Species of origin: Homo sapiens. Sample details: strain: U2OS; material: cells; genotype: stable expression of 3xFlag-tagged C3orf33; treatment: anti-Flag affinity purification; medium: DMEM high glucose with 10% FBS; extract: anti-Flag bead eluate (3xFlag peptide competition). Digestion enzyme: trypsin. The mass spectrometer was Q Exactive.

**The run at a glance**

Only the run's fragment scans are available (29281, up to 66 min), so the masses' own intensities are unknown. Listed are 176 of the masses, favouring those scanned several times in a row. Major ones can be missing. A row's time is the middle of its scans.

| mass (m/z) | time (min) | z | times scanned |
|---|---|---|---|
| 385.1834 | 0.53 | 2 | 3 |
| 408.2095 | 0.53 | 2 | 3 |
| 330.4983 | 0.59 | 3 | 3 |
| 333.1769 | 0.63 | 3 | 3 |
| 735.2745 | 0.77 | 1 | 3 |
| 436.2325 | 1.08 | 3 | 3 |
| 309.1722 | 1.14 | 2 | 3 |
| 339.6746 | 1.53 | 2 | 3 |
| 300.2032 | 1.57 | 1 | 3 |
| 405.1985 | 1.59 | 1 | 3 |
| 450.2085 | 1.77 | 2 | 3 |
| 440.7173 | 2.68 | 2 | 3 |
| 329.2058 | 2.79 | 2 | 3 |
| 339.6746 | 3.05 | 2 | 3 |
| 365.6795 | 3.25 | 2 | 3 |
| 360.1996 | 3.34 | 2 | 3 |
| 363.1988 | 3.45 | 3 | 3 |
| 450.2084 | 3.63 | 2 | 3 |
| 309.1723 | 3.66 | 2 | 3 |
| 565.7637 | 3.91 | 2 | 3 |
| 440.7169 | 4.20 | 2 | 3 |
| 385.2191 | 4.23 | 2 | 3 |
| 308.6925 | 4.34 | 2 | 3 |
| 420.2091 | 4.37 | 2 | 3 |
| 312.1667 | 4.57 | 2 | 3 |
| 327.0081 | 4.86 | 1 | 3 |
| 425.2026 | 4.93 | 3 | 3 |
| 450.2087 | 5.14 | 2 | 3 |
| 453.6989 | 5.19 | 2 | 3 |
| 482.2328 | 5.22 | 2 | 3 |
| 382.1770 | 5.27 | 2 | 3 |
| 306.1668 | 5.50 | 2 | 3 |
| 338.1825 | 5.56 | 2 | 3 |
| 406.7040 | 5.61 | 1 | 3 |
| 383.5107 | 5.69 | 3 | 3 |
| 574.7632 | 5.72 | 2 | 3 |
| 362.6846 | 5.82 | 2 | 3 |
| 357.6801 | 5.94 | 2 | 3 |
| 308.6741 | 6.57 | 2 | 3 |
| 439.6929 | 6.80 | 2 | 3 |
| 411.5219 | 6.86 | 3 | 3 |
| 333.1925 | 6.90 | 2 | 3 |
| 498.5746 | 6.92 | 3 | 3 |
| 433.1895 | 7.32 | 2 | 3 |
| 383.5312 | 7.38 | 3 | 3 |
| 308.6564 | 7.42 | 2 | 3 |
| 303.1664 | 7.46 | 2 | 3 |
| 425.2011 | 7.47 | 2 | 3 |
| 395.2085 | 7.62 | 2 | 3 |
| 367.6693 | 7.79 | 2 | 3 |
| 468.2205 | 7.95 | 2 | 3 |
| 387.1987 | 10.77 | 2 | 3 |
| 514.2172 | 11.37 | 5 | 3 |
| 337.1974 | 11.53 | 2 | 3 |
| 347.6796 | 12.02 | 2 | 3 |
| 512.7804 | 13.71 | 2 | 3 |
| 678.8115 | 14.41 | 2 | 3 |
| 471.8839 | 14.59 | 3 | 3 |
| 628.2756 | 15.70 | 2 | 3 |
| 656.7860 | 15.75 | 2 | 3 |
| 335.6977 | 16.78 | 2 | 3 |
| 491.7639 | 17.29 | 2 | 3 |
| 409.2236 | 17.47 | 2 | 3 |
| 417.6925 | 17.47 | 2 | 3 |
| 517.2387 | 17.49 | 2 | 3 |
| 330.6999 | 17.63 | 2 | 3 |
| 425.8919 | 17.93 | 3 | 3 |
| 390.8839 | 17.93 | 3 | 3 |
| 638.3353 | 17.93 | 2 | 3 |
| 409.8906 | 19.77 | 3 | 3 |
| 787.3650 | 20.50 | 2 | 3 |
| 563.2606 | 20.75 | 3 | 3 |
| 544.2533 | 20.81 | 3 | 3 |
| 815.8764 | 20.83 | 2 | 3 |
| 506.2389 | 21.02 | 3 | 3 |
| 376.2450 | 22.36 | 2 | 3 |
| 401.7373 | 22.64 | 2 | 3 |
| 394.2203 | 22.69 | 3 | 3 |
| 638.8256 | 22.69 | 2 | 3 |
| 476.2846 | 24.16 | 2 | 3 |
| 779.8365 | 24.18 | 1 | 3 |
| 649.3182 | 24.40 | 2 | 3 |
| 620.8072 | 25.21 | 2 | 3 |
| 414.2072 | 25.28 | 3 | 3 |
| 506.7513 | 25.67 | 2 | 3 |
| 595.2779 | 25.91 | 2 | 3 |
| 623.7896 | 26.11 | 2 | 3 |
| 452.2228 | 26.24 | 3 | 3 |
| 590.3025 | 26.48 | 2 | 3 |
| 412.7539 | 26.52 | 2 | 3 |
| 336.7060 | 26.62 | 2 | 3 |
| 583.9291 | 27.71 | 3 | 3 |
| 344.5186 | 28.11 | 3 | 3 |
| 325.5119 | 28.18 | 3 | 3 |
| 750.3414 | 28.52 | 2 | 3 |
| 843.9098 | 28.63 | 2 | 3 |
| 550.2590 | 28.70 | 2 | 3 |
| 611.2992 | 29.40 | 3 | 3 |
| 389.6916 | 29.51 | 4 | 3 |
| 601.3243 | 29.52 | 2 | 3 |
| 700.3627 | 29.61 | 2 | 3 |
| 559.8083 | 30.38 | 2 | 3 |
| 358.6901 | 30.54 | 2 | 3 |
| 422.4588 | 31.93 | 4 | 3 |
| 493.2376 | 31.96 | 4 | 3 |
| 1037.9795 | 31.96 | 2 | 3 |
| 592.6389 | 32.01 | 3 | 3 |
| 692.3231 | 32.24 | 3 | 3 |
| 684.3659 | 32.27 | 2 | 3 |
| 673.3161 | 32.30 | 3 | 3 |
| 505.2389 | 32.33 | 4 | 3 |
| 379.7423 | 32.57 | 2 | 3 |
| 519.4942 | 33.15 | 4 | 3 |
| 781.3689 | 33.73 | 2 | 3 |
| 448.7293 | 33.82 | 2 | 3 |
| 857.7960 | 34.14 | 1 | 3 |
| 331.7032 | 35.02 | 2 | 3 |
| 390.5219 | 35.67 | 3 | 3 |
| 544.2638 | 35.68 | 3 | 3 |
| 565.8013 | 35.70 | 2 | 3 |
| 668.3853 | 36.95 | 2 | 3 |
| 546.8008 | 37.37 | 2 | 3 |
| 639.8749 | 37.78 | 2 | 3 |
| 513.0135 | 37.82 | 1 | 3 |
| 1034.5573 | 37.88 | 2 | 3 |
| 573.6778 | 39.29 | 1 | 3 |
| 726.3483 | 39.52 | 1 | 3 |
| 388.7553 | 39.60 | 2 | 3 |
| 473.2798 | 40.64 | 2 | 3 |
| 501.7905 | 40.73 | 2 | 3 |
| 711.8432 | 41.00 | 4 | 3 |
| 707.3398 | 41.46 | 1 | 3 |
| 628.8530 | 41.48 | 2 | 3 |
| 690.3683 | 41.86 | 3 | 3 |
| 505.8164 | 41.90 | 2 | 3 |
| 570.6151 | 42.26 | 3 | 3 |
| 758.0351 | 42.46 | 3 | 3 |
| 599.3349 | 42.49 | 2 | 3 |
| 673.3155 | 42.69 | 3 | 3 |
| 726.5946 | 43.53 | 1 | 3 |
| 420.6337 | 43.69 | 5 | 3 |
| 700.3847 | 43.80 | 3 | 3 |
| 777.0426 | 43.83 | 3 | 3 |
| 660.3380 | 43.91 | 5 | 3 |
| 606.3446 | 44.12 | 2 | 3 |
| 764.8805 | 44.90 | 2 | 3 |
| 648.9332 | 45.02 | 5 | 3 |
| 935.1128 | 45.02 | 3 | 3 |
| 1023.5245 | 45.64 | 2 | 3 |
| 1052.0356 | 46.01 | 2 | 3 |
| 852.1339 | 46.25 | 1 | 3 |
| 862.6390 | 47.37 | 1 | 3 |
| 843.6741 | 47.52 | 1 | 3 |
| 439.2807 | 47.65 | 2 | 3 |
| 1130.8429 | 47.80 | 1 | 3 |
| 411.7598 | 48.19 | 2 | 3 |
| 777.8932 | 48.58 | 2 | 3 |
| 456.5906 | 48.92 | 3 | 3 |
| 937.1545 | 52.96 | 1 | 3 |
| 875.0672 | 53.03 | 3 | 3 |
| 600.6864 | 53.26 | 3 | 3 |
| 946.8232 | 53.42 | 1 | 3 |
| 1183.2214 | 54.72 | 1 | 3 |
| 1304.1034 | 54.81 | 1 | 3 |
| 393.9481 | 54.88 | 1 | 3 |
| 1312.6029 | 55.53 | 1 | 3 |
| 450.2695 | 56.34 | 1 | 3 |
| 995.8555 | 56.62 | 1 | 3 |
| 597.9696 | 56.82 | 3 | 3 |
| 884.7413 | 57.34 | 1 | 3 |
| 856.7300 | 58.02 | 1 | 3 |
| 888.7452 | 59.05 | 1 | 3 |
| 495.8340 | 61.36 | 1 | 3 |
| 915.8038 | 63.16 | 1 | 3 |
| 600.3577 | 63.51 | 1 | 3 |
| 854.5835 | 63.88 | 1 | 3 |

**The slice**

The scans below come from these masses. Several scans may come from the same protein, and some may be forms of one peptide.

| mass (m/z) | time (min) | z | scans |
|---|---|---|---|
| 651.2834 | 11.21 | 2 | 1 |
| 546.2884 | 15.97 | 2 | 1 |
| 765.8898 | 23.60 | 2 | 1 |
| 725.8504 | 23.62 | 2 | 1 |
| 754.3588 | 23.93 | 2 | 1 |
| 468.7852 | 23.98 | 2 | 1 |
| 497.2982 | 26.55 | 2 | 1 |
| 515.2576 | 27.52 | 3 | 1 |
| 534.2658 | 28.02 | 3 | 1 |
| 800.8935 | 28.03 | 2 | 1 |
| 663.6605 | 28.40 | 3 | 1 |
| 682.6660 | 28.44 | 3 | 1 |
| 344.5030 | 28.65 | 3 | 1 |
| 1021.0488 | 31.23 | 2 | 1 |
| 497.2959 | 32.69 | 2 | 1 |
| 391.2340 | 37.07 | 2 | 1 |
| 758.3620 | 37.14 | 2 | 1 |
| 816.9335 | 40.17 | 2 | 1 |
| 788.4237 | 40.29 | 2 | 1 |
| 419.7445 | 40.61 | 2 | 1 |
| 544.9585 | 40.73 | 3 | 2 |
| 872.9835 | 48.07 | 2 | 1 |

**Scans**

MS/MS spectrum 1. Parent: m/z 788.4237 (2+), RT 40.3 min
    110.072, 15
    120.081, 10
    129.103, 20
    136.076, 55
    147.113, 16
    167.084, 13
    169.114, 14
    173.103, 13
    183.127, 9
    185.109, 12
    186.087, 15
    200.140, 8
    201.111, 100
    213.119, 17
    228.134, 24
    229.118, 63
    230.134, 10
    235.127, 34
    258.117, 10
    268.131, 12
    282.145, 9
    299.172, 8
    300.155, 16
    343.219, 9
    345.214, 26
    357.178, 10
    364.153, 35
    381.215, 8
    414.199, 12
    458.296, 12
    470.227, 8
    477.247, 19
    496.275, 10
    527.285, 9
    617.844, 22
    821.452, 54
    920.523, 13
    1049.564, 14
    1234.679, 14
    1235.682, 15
Assignments: {"imm H": 110.07, "y1-H2O": 129.10, "y1": 147.11, "b2": 229.12, "b3-H2O": 282.15, "int. LAN": 299.17, "b3": 300.16, "y3": 345.21, "int. NLE": 357.18, "b4": 414.20, "y4": 458.30, "int. PHEL": 477.25, "b5": 527.29, "y7": 821.45, "y8": 920.52, "y9": 1049.56}
Best hit: DLANLEVPHELPTK
Conf.: 0.99
Protein: Transcriptional repressor p66-beta (GATAD2B, Q8WXI9)

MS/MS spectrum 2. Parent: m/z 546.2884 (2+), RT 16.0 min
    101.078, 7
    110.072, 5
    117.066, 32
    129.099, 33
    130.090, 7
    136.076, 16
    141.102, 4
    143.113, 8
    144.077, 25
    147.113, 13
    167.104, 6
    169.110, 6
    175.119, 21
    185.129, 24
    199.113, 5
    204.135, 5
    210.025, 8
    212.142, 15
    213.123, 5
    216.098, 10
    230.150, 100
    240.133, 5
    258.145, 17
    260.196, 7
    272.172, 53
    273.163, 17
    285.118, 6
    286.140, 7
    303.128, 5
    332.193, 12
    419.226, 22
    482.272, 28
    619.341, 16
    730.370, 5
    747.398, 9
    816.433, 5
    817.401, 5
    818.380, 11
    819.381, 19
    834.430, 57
Assignments: {"a1": 117.07, "y1": 147.11, "int. SQ": 216.10, "a2": 230.15, "b2-H2O": 240.13, "b2": 258.15, "int. SQS-H2O": 285.12, "int. SQS": 303.13, "y3": 332.19, "y4": 419.23, "y6": 619.34, "y7-NH3": 730.37, "y7": 747.40, "b8": 817.40, "y8": 834.43}
Best hit: (+57.02)-SISQSISGQK
Conf.: 0.60
Protein: Transcriptional repressor p66-beta (GATAD2B, Q8WXI9), if the peptide is right

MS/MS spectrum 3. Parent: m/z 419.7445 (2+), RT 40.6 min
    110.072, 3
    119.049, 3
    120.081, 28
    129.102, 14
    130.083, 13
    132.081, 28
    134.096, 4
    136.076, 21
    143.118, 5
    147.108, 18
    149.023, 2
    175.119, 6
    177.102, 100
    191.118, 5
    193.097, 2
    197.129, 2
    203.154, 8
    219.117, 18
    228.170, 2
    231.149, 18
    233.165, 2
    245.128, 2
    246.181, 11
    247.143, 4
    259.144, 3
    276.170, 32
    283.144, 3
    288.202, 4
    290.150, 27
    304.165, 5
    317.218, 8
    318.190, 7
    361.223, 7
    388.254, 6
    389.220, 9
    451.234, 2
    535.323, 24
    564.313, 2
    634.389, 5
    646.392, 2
Assignments: {"imm F": 120.08, "y1-H2O": 129.10, "a1": 177.10, "y2-H2O": 228.17, "y2": 246.18, "int. VF": 247.14, "a2": 276.17, "int. FAA": 290.15, "b2": 304.17, "y3": 317.22, "y4": 388.25, "int. VFAA": 389.22, "b3": 451.23, "y5": 535.32, "y6": 634.39}
Best hit: (+57.02)-FVFAAVK
Conf.: 0.85
Protein: Guanine nucleotide-binding protein subunit alpha-11 (GNA11, P29992) (or a close relative)

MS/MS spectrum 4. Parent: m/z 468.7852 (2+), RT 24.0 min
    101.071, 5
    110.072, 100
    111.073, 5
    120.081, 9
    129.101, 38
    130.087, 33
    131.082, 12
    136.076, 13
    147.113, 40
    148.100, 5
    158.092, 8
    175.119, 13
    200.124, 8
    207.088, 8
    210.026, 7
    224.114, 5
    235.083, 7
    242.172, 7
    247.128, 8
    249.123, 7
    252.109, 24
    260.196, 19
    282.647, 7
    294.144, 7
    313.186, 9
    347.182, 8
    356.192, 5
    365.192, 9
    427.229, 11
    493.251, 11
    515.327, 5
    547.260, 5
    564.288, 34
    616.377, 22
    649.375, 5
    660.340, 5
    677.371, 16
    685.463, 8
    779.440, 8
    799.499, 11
Assignments: {"imm Q": 101.07, "imm H": 110.07, "imm H M+1": 111.07, "y1-H2O": 129.10, "y1-NH3": 130.09, "y1": 147.11, "a2": 224.11, "b2-NH3": 235.08, "b4++": 247.13, "b2": 252.11, "y2": 260.20, "b5++": 282.65, "int. IQA": 313.19, "b3-H2O": 347.18, "int. NIQ": 356.19, "b3": 365.19, "int. NIQA": 427.23, "b4": 493.25, "b5-NH3": 547.26, "b5": 564.29, "a6": 649.38, "b6-NH3": 660.34, "b6": 677.37, "y6": 685.46, "y7": 799.50}
Best hit: HNIQALLK
Conf.: 0.99
Protein: cAMP-dependent protein kinase type I-alpha regulatory subunit (PRKAR1A, P10644)

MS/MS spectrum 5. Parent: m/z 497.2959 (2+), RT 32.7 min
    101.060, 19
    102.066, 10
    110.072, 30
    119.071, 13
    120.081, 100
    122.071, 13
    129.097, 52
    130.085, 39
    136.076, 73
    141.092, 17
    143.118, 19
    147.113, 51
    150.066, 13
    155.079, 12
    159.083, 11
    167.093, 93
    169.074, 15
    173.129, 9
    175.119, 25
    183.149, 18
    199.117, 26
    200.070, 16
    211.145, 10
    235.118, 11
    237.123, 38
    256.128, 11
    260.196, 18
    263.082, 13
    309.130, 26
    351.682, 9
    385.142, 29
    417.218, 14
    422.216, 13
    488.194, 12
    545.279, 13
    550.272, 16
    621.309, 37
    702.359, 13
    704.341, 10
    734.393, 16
Assignments: {"imm H": 110.07, "y1-NH3": 130.09, "y1": 147.11, "a1": 167.09, "y2": 260.20, "b2": 309.13, "b3": 422.22, "b4": 550.27, "b5": 621.31, "b6": 734.39}
Best hit: (+57.02)-HNIQALLK
Conf.: 0.45
Alternative assignments: H(+57.02)NIQALLK [0.25]
Same sequence; the site is what is uncertain.
Protein: cAMP-dependent protein kinase type I-alpha regulatory subunit (PRKAR1A, P10644), if the peptide is right

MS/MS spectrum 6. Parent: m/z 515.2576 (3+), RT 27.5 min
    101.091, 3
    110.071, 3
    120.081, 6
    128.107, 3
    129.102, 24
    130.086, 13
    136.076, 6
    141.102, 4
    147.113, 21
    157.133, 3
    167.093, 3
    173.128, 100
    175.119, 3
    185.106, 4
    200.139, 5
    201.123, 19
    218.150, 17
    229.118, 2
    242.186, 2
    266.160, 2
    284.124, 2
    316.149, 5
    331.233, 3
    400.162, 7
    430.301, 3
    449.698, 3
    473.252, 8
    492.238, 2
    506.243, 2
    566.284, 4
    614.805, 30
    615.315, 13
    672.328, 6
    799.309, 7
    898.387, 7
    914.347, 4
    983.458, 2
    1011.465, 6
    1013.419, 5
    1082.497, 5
Assignments: {"y1-H2O": 129.10, "y1-NH3": 130.09, "y1": 147.11, "a2": 173.13, "y2-H2O": 200.14, "b2": 201.12, "y2": 218.15, "int. LD": 229.12, "int. DPA": 284.12, "b3": 316.15, "y3": 331.23, "y4": 430.30, "y8++": 473.25, "y10++": 566.28, "y11++": 614.81, "y12++": 672.33}
Best hit: SLDPADERDDVLAK
Conf.: 0.99
Protein: Transcriptional repressor p66-beta (GATAD2B, Q8WXI9)

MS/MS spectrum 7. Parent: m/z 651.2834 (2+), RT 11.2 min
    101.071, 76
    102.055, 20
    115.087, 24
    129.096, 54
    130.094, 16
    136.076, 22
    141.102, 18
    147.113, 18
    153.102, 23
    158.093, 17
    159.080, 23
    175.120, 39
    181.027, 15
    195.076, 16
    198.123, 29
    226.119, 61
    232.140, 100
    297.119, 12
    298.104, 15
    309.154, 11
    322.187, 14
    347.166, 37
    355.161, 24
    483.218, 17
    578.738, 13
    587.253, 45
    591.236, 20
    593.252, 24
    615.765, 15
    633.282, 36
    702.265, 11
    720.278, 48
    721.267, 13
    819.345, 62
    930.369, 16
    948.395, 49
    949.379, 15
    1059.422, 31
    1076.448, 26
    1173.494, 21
Assignments: nothing assigned
Best hit: unidentified

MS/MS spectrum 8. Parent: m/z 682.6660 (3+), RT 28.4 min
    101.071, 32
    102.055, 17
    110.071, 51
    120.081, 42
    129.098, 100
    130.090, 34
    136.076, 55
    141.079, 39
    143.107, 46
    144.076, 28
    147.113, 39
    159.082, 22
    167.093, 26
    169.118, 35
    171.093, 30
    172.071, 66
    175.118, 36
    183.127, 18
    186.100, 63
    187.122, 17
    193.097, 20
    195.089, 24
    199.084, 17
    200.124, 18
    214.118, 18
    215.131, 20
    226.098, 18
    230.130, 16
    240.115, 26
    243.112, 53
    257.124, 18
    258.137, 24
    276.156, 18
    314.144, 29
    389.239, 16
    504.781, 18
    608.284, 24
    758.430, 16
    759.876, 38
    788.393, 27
Assignments: {"imm E": 102.06, "imm H": 110.07, "a2": 144.08, "y1": 147.11, "b2": 172.07, "b3": 243.11, "y2": 276.16, "b4": 314.14, "y3": 389.24, "y14++": 759.88}
Best hit: (+57.02)-GGAAVDPDSGLEHSAHVLEK
Conf.: 0.35
Protein: Poly [ADP-ribose] polymerase 1 (PARP1, P09874), if the peptide is right

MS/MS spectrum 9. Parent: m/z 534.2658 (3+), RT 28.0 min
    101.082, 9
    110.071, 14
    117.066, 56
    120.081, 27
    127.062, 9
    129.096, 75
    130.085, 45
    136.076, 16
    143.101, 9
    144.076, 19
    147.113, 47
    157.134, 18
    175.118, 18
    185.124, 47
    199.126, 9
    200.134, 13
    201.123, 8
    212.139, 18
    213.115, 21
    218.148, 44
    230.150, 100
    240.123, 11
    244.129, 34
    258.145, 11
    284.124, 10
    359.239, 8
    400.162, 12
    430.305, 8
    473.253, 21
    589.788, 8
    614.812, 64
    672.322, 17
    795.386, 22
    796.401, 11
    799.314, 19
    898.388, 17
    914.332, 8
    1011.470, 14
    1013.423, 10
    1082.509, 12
Assignments: {"a1": 117.07, "y1-NH3": 130.09, "y1": 147.11, "y2-NH3": 201.12, "y2": 218.15, "a2": 230.15, "b2": 258.15, "int. DPA": 284.12, "y4": 430.31, "y8++": 473.25, "y11++": 614.81, "y12++": 672.32}
Best hit: (+57.02)-SLDPADERDDVLAK
Conf.: 0.35
Protein: Transcriptional repressor p66-beta (GATAD2B, Q8WXI9), if the peptide is right

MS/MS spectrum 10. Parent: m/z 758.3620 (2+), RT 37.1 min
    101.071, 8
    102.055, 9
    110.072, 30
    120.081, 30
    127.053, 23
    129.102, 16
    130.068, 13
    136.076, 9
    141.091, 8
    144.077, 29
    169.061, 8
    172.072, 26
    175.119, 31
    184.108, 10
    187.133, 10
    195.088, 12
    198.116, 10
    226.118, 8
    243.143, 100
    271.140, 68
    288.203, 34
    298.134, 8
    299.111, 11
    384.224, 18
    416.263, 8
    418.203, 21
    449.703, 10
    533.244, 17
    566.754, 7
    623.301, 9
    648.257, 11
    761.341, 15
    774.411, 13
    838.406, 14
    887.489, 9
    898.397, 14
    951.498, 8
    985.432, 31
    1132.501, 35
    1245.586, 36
Assignments: {"imm E": 102.06, "imm H": 110.07, "imm F": 120.08, "a1": 144.08, "b1": 172.07, "y1": 175.12, "a2": 243.14, "b2": 271.14, "b3": 384.22, "y3": 418.20, "y7++": 449.70, "y9++": 566.75, "y10++": 623.30, "y5": 648.26, "y6": 761.34, "y7": 898.40, "y8": 985.43, "y9": 1132.50, "y10": 1245.59}
Best hit: (+57.02)-NVLFSHLDDNER
Conf.: 0.85
Protein: cAMP-dependent protein kinase type I-alpha regulatory subunit (PRKAR1A, P10644)

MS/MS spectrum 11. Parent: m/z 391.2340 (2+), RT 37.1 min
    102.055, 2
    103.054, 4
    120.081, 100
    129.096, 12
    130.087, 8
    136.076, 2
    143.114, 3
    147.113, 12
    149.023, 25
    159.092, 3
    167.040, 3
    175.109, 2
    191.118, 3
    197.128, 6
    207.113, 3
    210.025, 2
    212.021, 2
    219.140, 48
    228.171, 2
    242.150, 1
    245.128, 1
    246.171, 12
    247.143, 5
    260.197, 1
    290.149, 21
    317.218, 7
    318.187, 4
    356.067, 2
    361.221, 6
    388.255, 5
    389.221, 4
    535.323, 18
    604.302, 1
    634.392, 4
Relative to scan 3, the neutral mass is about 57.02 Da lighter. Shared peaks include scan 3's y3, y4, y5 and y6. Shifted by that mass: scan 3's b2 to 247.14.
Assignments: {"imm F": 120.08, "y1-NH3": 130.09, "y1": 147.11, "y2-H2O": 228.17, "int. AAV": 242.15, "b2": 247.14, "int. FAA": 290.15, "y3": 317.22, "y4": 388.26, "int. VFAA": 389.22, "y5": 535.32, "y6": 634.39}
Best hit: FVFAAVK
Conf.: 0.99
Protein: Guanine nucleotide-binding protein subunit alpha-11 (GNA11, P29992) (or a close relative)

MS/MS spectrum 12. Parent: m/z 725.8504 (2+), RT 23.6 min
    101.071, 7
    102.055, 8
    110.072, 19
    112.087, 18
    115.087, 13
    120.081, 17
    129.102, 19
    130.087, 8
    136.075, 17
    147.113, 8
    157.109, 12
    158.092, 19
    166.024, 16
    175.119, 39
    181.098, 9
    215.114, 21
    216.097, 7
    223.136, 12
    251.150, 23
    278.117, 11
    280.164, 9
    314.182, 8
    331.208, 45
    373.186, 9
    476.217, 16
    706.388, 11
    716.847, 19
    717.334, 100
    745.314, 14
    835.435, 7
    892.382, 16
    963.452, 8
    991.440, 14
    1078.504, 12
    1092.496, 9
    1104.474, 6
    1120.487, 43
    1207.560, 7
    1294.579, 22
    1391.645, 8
Assignments: {"imm E": 102.06, "imm R-NH3": 112.09, "imm F": 120.08, "y1-H2O": 157.11, "y1-NH3": 158.09, "y1": 175.12, "y2-NH3": 215.11, "y3-NH3": 314.18, "y3": 331.21, "b3": 373.19, "y6": 706.39, "p-H2O++": 716.85, "p-NH3++": 717.33, "b6": 745.31, "y7": 835.44, "b7": 892.38, "a8": 963.45, "b8": 991.44, "y9": 1078.50, "a9": 1092.50, "b9": 1120.49, "y10": 1207.56, "y11": 1294.58}
Best hit: RSENEEFVEVGR
Conf.: 0.99
Protein: cAMP-dependent protein kinase type I-alpha regulatory subunit (PRKAR1A, P10644)

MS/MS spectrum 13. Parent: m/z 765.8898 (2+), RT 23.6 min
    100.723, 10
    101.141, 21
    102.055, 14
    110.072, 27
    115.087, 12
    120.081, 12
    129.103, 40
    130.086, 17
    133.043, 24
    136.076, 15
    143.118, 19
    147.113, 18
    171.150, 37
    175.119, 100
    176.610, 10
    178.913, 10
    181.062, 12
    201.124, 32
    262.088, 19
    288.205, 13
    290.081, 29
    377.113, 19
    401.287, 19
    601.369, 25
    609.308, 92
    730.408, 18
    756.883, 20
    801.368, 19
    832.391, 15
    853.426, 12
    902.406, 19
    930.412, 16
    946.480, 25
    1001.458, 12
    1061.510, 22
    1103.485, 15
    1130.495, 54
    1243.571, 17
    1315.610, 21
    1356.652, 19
Assignments: {"imm E": 102.06, "a2": 171.15, "y1": 175.12, "y2": 288.21, "y3": 401.29, "y5": 601.37, "y10++": 609.31, "y6": 730.41, "p-H2O++": 756.88, "b7": 801.37, "b8": 930.41, "y8": 946.48, "b9": 1001.46, "y9": 1061.51, "b10": 1130.50, "b11": 1243.57, "y11-NH3": 1315.61, "b12": 1356.65}
Best hit: VVDRDSEEAEIIR
Conf.: 0.99
Protein: Poly [ADP-ribose] polymerase 1 (PARP1, P09874)

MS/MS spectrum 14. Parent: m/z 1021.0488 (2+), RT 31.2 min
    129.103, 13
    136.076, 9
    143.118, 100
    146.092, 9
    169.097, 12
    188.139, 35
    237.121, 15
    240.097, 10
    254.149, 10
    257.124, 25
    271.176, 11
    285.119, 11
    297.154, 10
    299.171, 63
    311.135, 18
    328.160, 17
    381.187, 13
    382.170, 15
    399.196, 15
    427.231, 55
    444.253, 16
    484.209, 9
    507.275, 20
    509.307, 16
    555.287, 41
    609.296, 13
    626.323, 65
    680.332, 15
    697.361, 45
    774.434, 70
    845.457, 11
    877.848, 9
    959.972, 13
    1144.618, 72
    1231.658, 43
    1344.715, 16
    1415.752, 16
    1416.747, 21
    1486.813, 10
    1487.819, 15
Assignments: {"y1-H2O": 129.10, "a1": 143.12, "int. AP": 169.10, "int. QQ": 257.12, "a2": 271.18, "b2": 299.17, "int. QQA": 328.16, "int. QQAA": 399.20, "b3": 427.23, "y5": 507.28, "b4": 555.29, "b5-NH3": 609.30, "b5": 626.32, "b6-NH3": 680.33, "b6": 697.36, "y8": 774.43, "y12": 1144.62, "y13": 1231.66, "y14": 1344.72, "y15": 1415.75, "y15 M+1": 1416.75, "y16": 1486.81, "y16 M+1": 1487.82}
Best hit: (+57.02)-LQQQAALSPTTAPAVSSVSK
Conf.: 0.70
Protein: Transcriptional repressor p66-beta (GATAD2B, Q8WXI9), if the peptide is right

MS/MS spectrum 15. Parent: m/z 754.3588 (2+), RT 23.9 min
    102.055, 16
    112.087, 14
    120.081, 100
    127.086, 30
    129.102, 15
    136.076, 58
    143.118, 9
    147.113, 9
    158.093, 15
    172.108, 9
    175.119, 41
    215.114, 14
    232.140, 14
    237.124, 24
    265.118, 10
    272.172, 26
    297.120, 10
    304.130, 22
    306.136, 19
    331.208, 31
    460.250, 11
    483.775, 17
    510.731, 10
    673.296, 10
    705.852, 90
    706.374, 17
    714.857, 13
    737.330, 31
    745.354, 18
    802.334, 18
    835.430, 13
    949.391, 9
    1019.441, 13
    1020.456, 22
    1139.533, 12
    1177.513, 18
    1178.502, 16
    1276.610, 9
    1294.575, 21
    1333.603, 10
Relative to scan 12, the neutral mass is about 57.02 Da heavier. Recurring here: that scan's y1, y3, y7 and y11. Moved by the same mass: that scan's b6 to 802.33, b7 to 949.39, b9 to 1177.51.
Assignments: {"imm E": 102.06, "imm R-NH3": 112.09, "imm F": 120.08, "y1-NH3": 158.09, "y1": 175.12, "y2-NH3": 215.11, "y2": 232.14, "y3": 331.21, "y4": 460.25, "b5": 673.30, "p-H2O++": 745.35, "b6": 802.33, "y7": 835.43, "b7": 949.39, "b9": 1177.51, "y11": 1294.58, "b11": 1333.60}
Best hit: (+57.02)-RSENEEFVEVGR
Conf.: 0.80
Protein: cAMP-dependent protein kinase type I-alpha regulatory subunit (PRKAR1A, P10644), if the peptide is right

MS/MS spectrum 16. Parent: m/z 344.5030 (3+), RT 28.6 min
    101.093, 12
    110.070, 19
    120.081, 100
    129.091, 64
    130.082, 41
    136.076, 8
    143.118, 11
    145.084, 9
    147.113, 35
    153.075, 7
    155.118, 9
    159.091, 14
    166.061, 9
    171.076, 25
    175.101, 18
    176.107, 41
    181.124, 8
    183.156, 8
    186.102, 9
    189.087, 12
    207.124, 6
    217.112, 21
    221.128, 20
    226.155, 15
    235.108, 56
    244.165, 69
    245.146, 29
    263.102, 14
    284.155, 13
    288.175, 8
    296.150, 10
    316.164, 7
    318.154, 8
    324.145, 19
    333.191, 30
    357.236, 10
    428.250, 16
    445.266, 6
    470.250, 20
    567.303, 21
Assignments: {"imm H": 110.07, "imm F": 120.08, "y1": 147.11, "imm W": 159.09, "a2": 189.09, "y4++": 284.16, "y2-NH3": 316.16, "y2": 333.19, "y3": 470.25, "y4": 567.30}
Best hit: TDFTPHWK
Conf.: 0.99
Protein: Transcriptional repressor p66-beta (GATAD2B, Q8WXI9)

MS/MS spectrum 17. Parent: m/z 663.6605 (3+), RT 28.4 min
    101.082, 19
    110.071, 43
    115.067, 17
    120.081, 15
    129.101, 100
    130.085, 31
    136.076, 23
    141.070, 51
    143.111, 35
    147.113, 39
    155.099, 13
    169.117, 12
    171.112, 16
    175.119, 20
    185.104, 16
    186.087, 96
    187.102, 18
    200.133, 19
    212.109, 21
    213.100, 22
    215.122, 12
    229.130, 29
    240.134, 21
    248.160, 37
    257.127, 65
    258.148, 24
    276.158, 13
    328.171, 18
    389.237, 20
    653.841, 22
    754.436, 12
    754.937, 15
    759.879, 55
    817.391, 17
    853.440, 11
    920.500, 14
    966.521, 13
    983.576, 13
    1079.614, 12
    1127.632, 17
Assignments: {"imm H": 110.07, "y1-H2O": 129.10, "y1-NH3": 130.09, "y1": 147.11, "int. AV": 171.11, "b3": 186.09, "a4": 229.13, "b4": 257.13, "y2-H2O": 258.15, "y2": 276.16, "y3": 389.24, "y12++": 653.84, "y14++": 759.88, "y15++": 817.39, "y8": 920.50}
Best hit: GGAAVDPDSGLEHSAHVLEK
Conf.: 0.90
Protein: Poly [ADP-ribose] polymerase 1 (PARP1, P09874)

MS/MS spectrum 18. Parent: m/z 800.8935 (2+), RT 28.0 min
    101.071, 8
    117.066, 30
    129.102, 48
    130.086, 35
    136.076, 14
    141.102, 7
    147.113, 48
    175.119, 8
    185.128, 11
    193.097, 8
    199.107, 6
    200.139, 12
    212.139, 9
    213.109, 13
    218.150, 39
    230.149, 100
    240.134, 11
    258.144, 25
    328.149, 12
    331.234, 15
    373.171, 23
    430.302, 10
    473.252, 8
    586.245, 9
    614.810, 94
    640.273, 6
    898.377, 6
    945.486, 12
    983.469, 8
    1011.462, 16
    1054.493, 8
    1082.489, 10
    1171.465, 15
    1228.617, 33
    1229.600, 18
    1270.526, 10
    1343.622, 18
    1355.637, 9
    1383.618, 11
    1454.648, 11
Relative to scan 6, this peptide measures about 57.02 Da heavier. The peaks in common include scan 6's y1, y2, y3, y4, y8++ and y11++. Shifted by that mass: scan 6's b2 to 258.14, b3 to 373.17.
Assignments: {"a1": 117.07, "y1-H2O": 129.10, "y1-NH3": 130.09, "y1": 147.11, "int. LA": 185.13, "y2-H2O": 200.14, "y2": 218.15, "a2": 230.15, "b2-H2O": 240.13, "b2": 258.14, "y3": 331.23, "b3": 373.17, "y4": 430.30, "y8++": 473.25, "b10++": 586.25, "y11++": 614.81, "y8": 945.49, "b10": 1171.47, "y11": 1228.62, "y12": 1343.62, "a12": 1355.64, "b12": 1383.62, "b13": 1454.65}
Best hit: (+57.02)-SLDPADERDDVLAK
Conf.: 0.65
Protein: Transcriptional repressor p66-beta (GATAD2B, Q8WXI9), if the peptide is right

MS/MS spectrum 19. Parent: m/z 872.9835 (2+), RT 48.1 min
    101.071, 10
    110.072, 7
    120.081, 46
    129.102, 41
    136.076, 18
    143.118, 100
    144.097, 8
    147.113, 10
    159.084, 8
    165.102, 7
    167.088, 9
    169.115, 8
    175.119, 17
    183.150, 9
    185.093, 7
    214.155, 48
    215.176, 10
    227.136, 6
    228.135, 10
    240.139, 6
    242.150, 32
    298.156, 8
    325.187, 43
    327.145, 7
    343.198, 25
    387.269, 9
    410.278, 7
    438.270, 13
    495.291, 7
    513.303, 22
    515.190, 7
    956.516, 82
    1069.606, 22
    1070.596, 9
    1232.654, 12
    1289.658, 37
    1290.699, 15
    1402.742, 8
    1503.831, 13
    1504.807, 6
Assignments: {"imm Q": 101.07, "imm Y": 136.08, "a1": 143.12, "y1": 175.12, "a2": 214.16, "b2": 242.15, "b3-H2O": 325.19, "b3": 343.20, "y3": 387.27, "b4-H2O": 438.27, "b5-H2O": 495.29, "b5": 513.30, "y8": 956.52, "y9": 1069.61, "y10": 1232.65, "y12": 1402.74, "y13": 1503.83}
Best hit: (+57.02)-IATLGYLPTQQDVLR
Conf.: 0.65
Protein: Guanine nucleotide-binding protein subunit alpha-11 (GNA11, P29992), if the peptide is right

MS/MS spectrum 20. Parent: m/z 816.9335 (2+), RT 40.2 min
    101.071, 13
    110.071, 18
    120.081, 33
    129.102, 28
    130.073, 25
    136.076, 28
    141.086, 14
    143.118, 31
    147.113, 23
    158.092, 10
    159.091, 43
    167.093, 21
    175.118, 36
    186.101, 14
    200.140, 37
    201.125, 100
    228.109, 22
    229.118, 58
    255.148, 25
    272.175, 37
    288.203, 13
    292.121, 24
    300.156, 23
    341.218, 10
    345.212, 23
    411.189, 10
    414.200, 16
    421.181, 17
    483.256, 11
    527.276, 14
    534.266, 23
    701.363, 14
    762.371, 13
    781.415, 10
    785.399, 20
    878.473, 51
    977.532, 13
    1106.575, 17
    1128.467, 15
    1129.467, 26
Compared with scan 1, this peptide measures about 57.02 Da heavier. The peaks in common include that scan's b2, b3, b4, b5, y1 and y3. Shifted by that mass: scan 1's y7 to 878.47, y8 to 977.53, y9 to 1106.58.
Assignments: {"imm H": 110.07, "y1-H2O": 129.10, "y1": 147.11, "a2": 201.13, "b2": 229.12, "b3": 300.16, "y3": 345.21, "b4": 414.20, "int. PH(+57.02)E": 421.18, "b5": 527.28, "int. PH(+57.02)EL": 534.27, "y6": 781.42, "y7": 878.47, "y8": 977.53, "y9": 1106.58}
Best hit: DLANLEVPH(+57.02)ELPTK
Conf.: 0.60
Alternative assignments: DLANLEVPHE(+57.02)LPTK [0.10]
Same sequence; the site is what is uncertain.
Protein: Transcriptional repressor p66-beta (GATAD2B, Q8WXI9), if the peptide is right

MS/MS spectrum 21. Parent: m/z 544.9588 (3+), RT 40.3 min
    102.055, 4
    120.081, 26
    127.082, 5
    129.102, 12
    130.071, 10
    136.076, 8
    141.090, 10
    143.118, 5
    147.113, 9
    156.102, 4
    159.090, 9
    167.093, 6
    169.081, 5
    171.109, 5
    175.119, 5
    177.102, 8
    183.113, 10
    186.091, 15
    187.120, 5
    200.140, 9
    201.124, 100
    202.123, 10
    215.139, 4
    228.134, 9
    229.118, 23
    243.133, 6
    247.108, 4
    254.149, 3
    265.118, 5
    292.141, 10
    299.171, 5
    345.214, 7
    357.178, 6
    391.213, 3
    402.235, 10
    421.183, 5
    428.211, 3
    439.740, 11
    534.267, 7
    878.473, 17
Assignments: {"imm E": 102.06, "y1-H2O": 129.10, "y1": 147.11, "int. NL-CO": 200.14, "a2": 201.12, "int. LE-CO": 215.14, "int. NL": 228.13, "b2": 229.12, "int. LE": 243.13, "int. PH(+57.02)": 292.14, "int. LAN": 299.17, "y3": 345.21, "int. NLE": 357.18, "y6++": 391.21, "int. PH(+57.02)E": 421.18, "int. ANLE": 428.21, "y7++": 439.74, "int. PH(+57.02)EL": 534.27, "y7": 878.47}
Best hit: DLANLEVPH(+57.02)ELPTK
Conf.: 0.30
Alternative assignments: DLANLEVPHE(+57.02)LPTK [0.05]
Same sequence; the site is what is uncertain.
Protein: Transcriptional repressor p66-beta (GATAD2B, Q8WXI9), if the peptide is right

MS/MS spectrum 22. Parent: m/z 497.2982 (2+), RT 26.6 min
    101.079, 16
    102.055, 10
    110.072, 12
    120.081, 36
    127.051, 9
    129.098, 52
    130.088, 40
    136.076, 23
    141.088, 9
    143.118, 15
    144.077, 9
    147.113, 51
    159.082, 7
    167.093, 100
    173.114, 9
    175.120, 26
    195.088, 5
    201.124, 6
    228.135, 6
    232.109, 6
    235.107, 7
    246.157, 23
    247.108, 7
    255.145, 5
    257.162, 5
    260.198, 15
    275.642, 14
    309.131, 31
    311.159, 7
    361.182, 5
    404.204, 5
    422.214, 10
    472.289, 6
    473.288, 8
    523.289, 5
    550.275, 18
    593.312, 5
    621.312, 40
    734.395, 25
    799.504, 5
Relative to scan 4, this peptide measures about 57.03 Da heavier. The peaks in common include that scan's y1, y2 and y7. Moved by the same mass, divided by the ion's charge: scan 4's b2 to 309.13, b3 to 422.21, b4 to 550.28, b4++ to 275.64, b5 to 621.31.
Assignments: {"imm H": 110.07, "y1-NH3": 130.09, "y1": 147.11, "a1": 167.09, "b1": 195.09, "int. NI": 228.14, "y2": 260.20, "b4++": 275.64, "b2": 309.13, "b5++": 311.16, "b3-H2O": 404.20, "b3": 422.21, "b4": 550.28, "b5": 621.31, "b6": 734.40, "y7": 799.50}
Best hit: (+57.02)-HNIQALLK
Conf.: 0.55
Alternative assignments: H(+57.02)NIQALLK [0.35]
Same sequence; the site is what is uncertain.
Protein: cAMP-dependent protein kinase type I-alpha regulatory subunit (PRKAR1A, P10644)

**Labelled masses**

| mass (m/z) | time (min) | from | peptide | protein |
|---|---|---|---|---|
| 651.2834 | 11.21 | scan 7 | not assigned | - |
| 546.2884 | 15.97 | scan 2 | (+57.02)-SISQSISGQK (uncertain) | GATAD2B, if the peptide is right |
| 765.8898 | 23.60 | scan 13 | VVDRDSEEAEIIR | PARP1 |
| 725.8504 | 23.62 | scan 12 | RSENEEFVEVGR | PRKAR1A |
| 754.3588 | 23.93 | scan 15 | (+57.02)-RSENEEFVEVGR (uncertain) | PRKAR1A, if the peptide is right |
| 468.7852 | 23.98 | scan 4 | HNIQALLK | PRKAR1A |
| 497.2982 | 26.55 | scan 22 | (+57.02)-HNIQALLK (site uncertain) | PRKAR1A |
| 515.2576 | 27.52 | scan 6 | SLDPADERDDVLAK | GATAD2B |
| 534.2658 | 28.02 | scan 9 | (+57.02)-SLDPADERDDVLAK (only a guess) | GATAD2B, if the peptide is right |
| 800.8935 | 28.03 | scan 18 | (+57.02)-SLDPADERDDVLAK (uncertain) | GATAD2B, if the peptide is right |
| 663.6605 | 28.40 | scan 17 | GGAAVDPDSGLEHSAHVLEK | PARP1 |
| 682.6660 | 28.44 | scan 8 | (+57.02)-GGAAVDPDSGLEHSAHVLEK (only a guess) | PARP1, if the peptide is right |
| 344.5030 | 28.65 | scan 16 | TDFTPHWK | GATAD2B |
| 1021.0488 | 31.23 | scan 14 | (+57.02)-LQQQAALSPTTAPAVSSVSK (uncertain) | GATAD2B, if the peptide is right |
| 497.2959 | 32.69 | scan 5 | (+57.02)-HNIQALLK (only a guess) | PRKAR1A, if the peptide is right |
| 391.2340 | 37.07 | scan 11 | FVFAAVK | GNA11 (or a close relative) |
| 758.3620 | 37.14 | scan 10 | (+57.02)-NVLFSHLDDNER | PRKAR1A |
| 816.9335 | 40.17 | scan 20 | DLANLEVPH(+57.02)ELPTK (uncertain) | GATAD2B, if the peptide is right |
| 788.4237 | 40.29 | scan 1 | DLANLEVPHELPTK | GATAD2B |
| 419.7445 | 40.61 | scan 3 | (+57.02)-FVFAAVK | GNA11 (or a close relative) |
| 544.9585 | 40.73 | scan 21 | DLANLEVPH(+57.02)ELPTK (only a guess) | GATAD2B, if the peptide is right |
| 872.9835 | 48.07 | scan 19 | (+57.02)-IATLGYLPTQQDVLR (uncertain) | GNA11, if the peptide is right |

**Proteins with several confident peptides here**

- Scans 1, 6 and 16: 3 peptides of Transcriptional repressor p66-beta (GATAD2B, Q8WXI9). These scans cover residues 17-30, 53-66 and 425-432 of its 593 residues. Scans 2, 9, 14, 18, 20 and 21 may belong here too.
- Scans 4, 10, 12 and 22: 3 peptides of cAMP-dependent protein kinase type I-alpha regulatory subunit (PRKAR1A, P10644). These scans cover residues 25-32, 135-146 and 306-317 of its 381 residues. Scans 5 and 15 may belong here too.
- Scans 13 and 17: 2 peptides of Poly [ADP-ribose] polymerase 1 (PARP1, P09874). These scans cover residues 529-548 and 803-815 of its 1014 residues. Scan 8 may belong here too.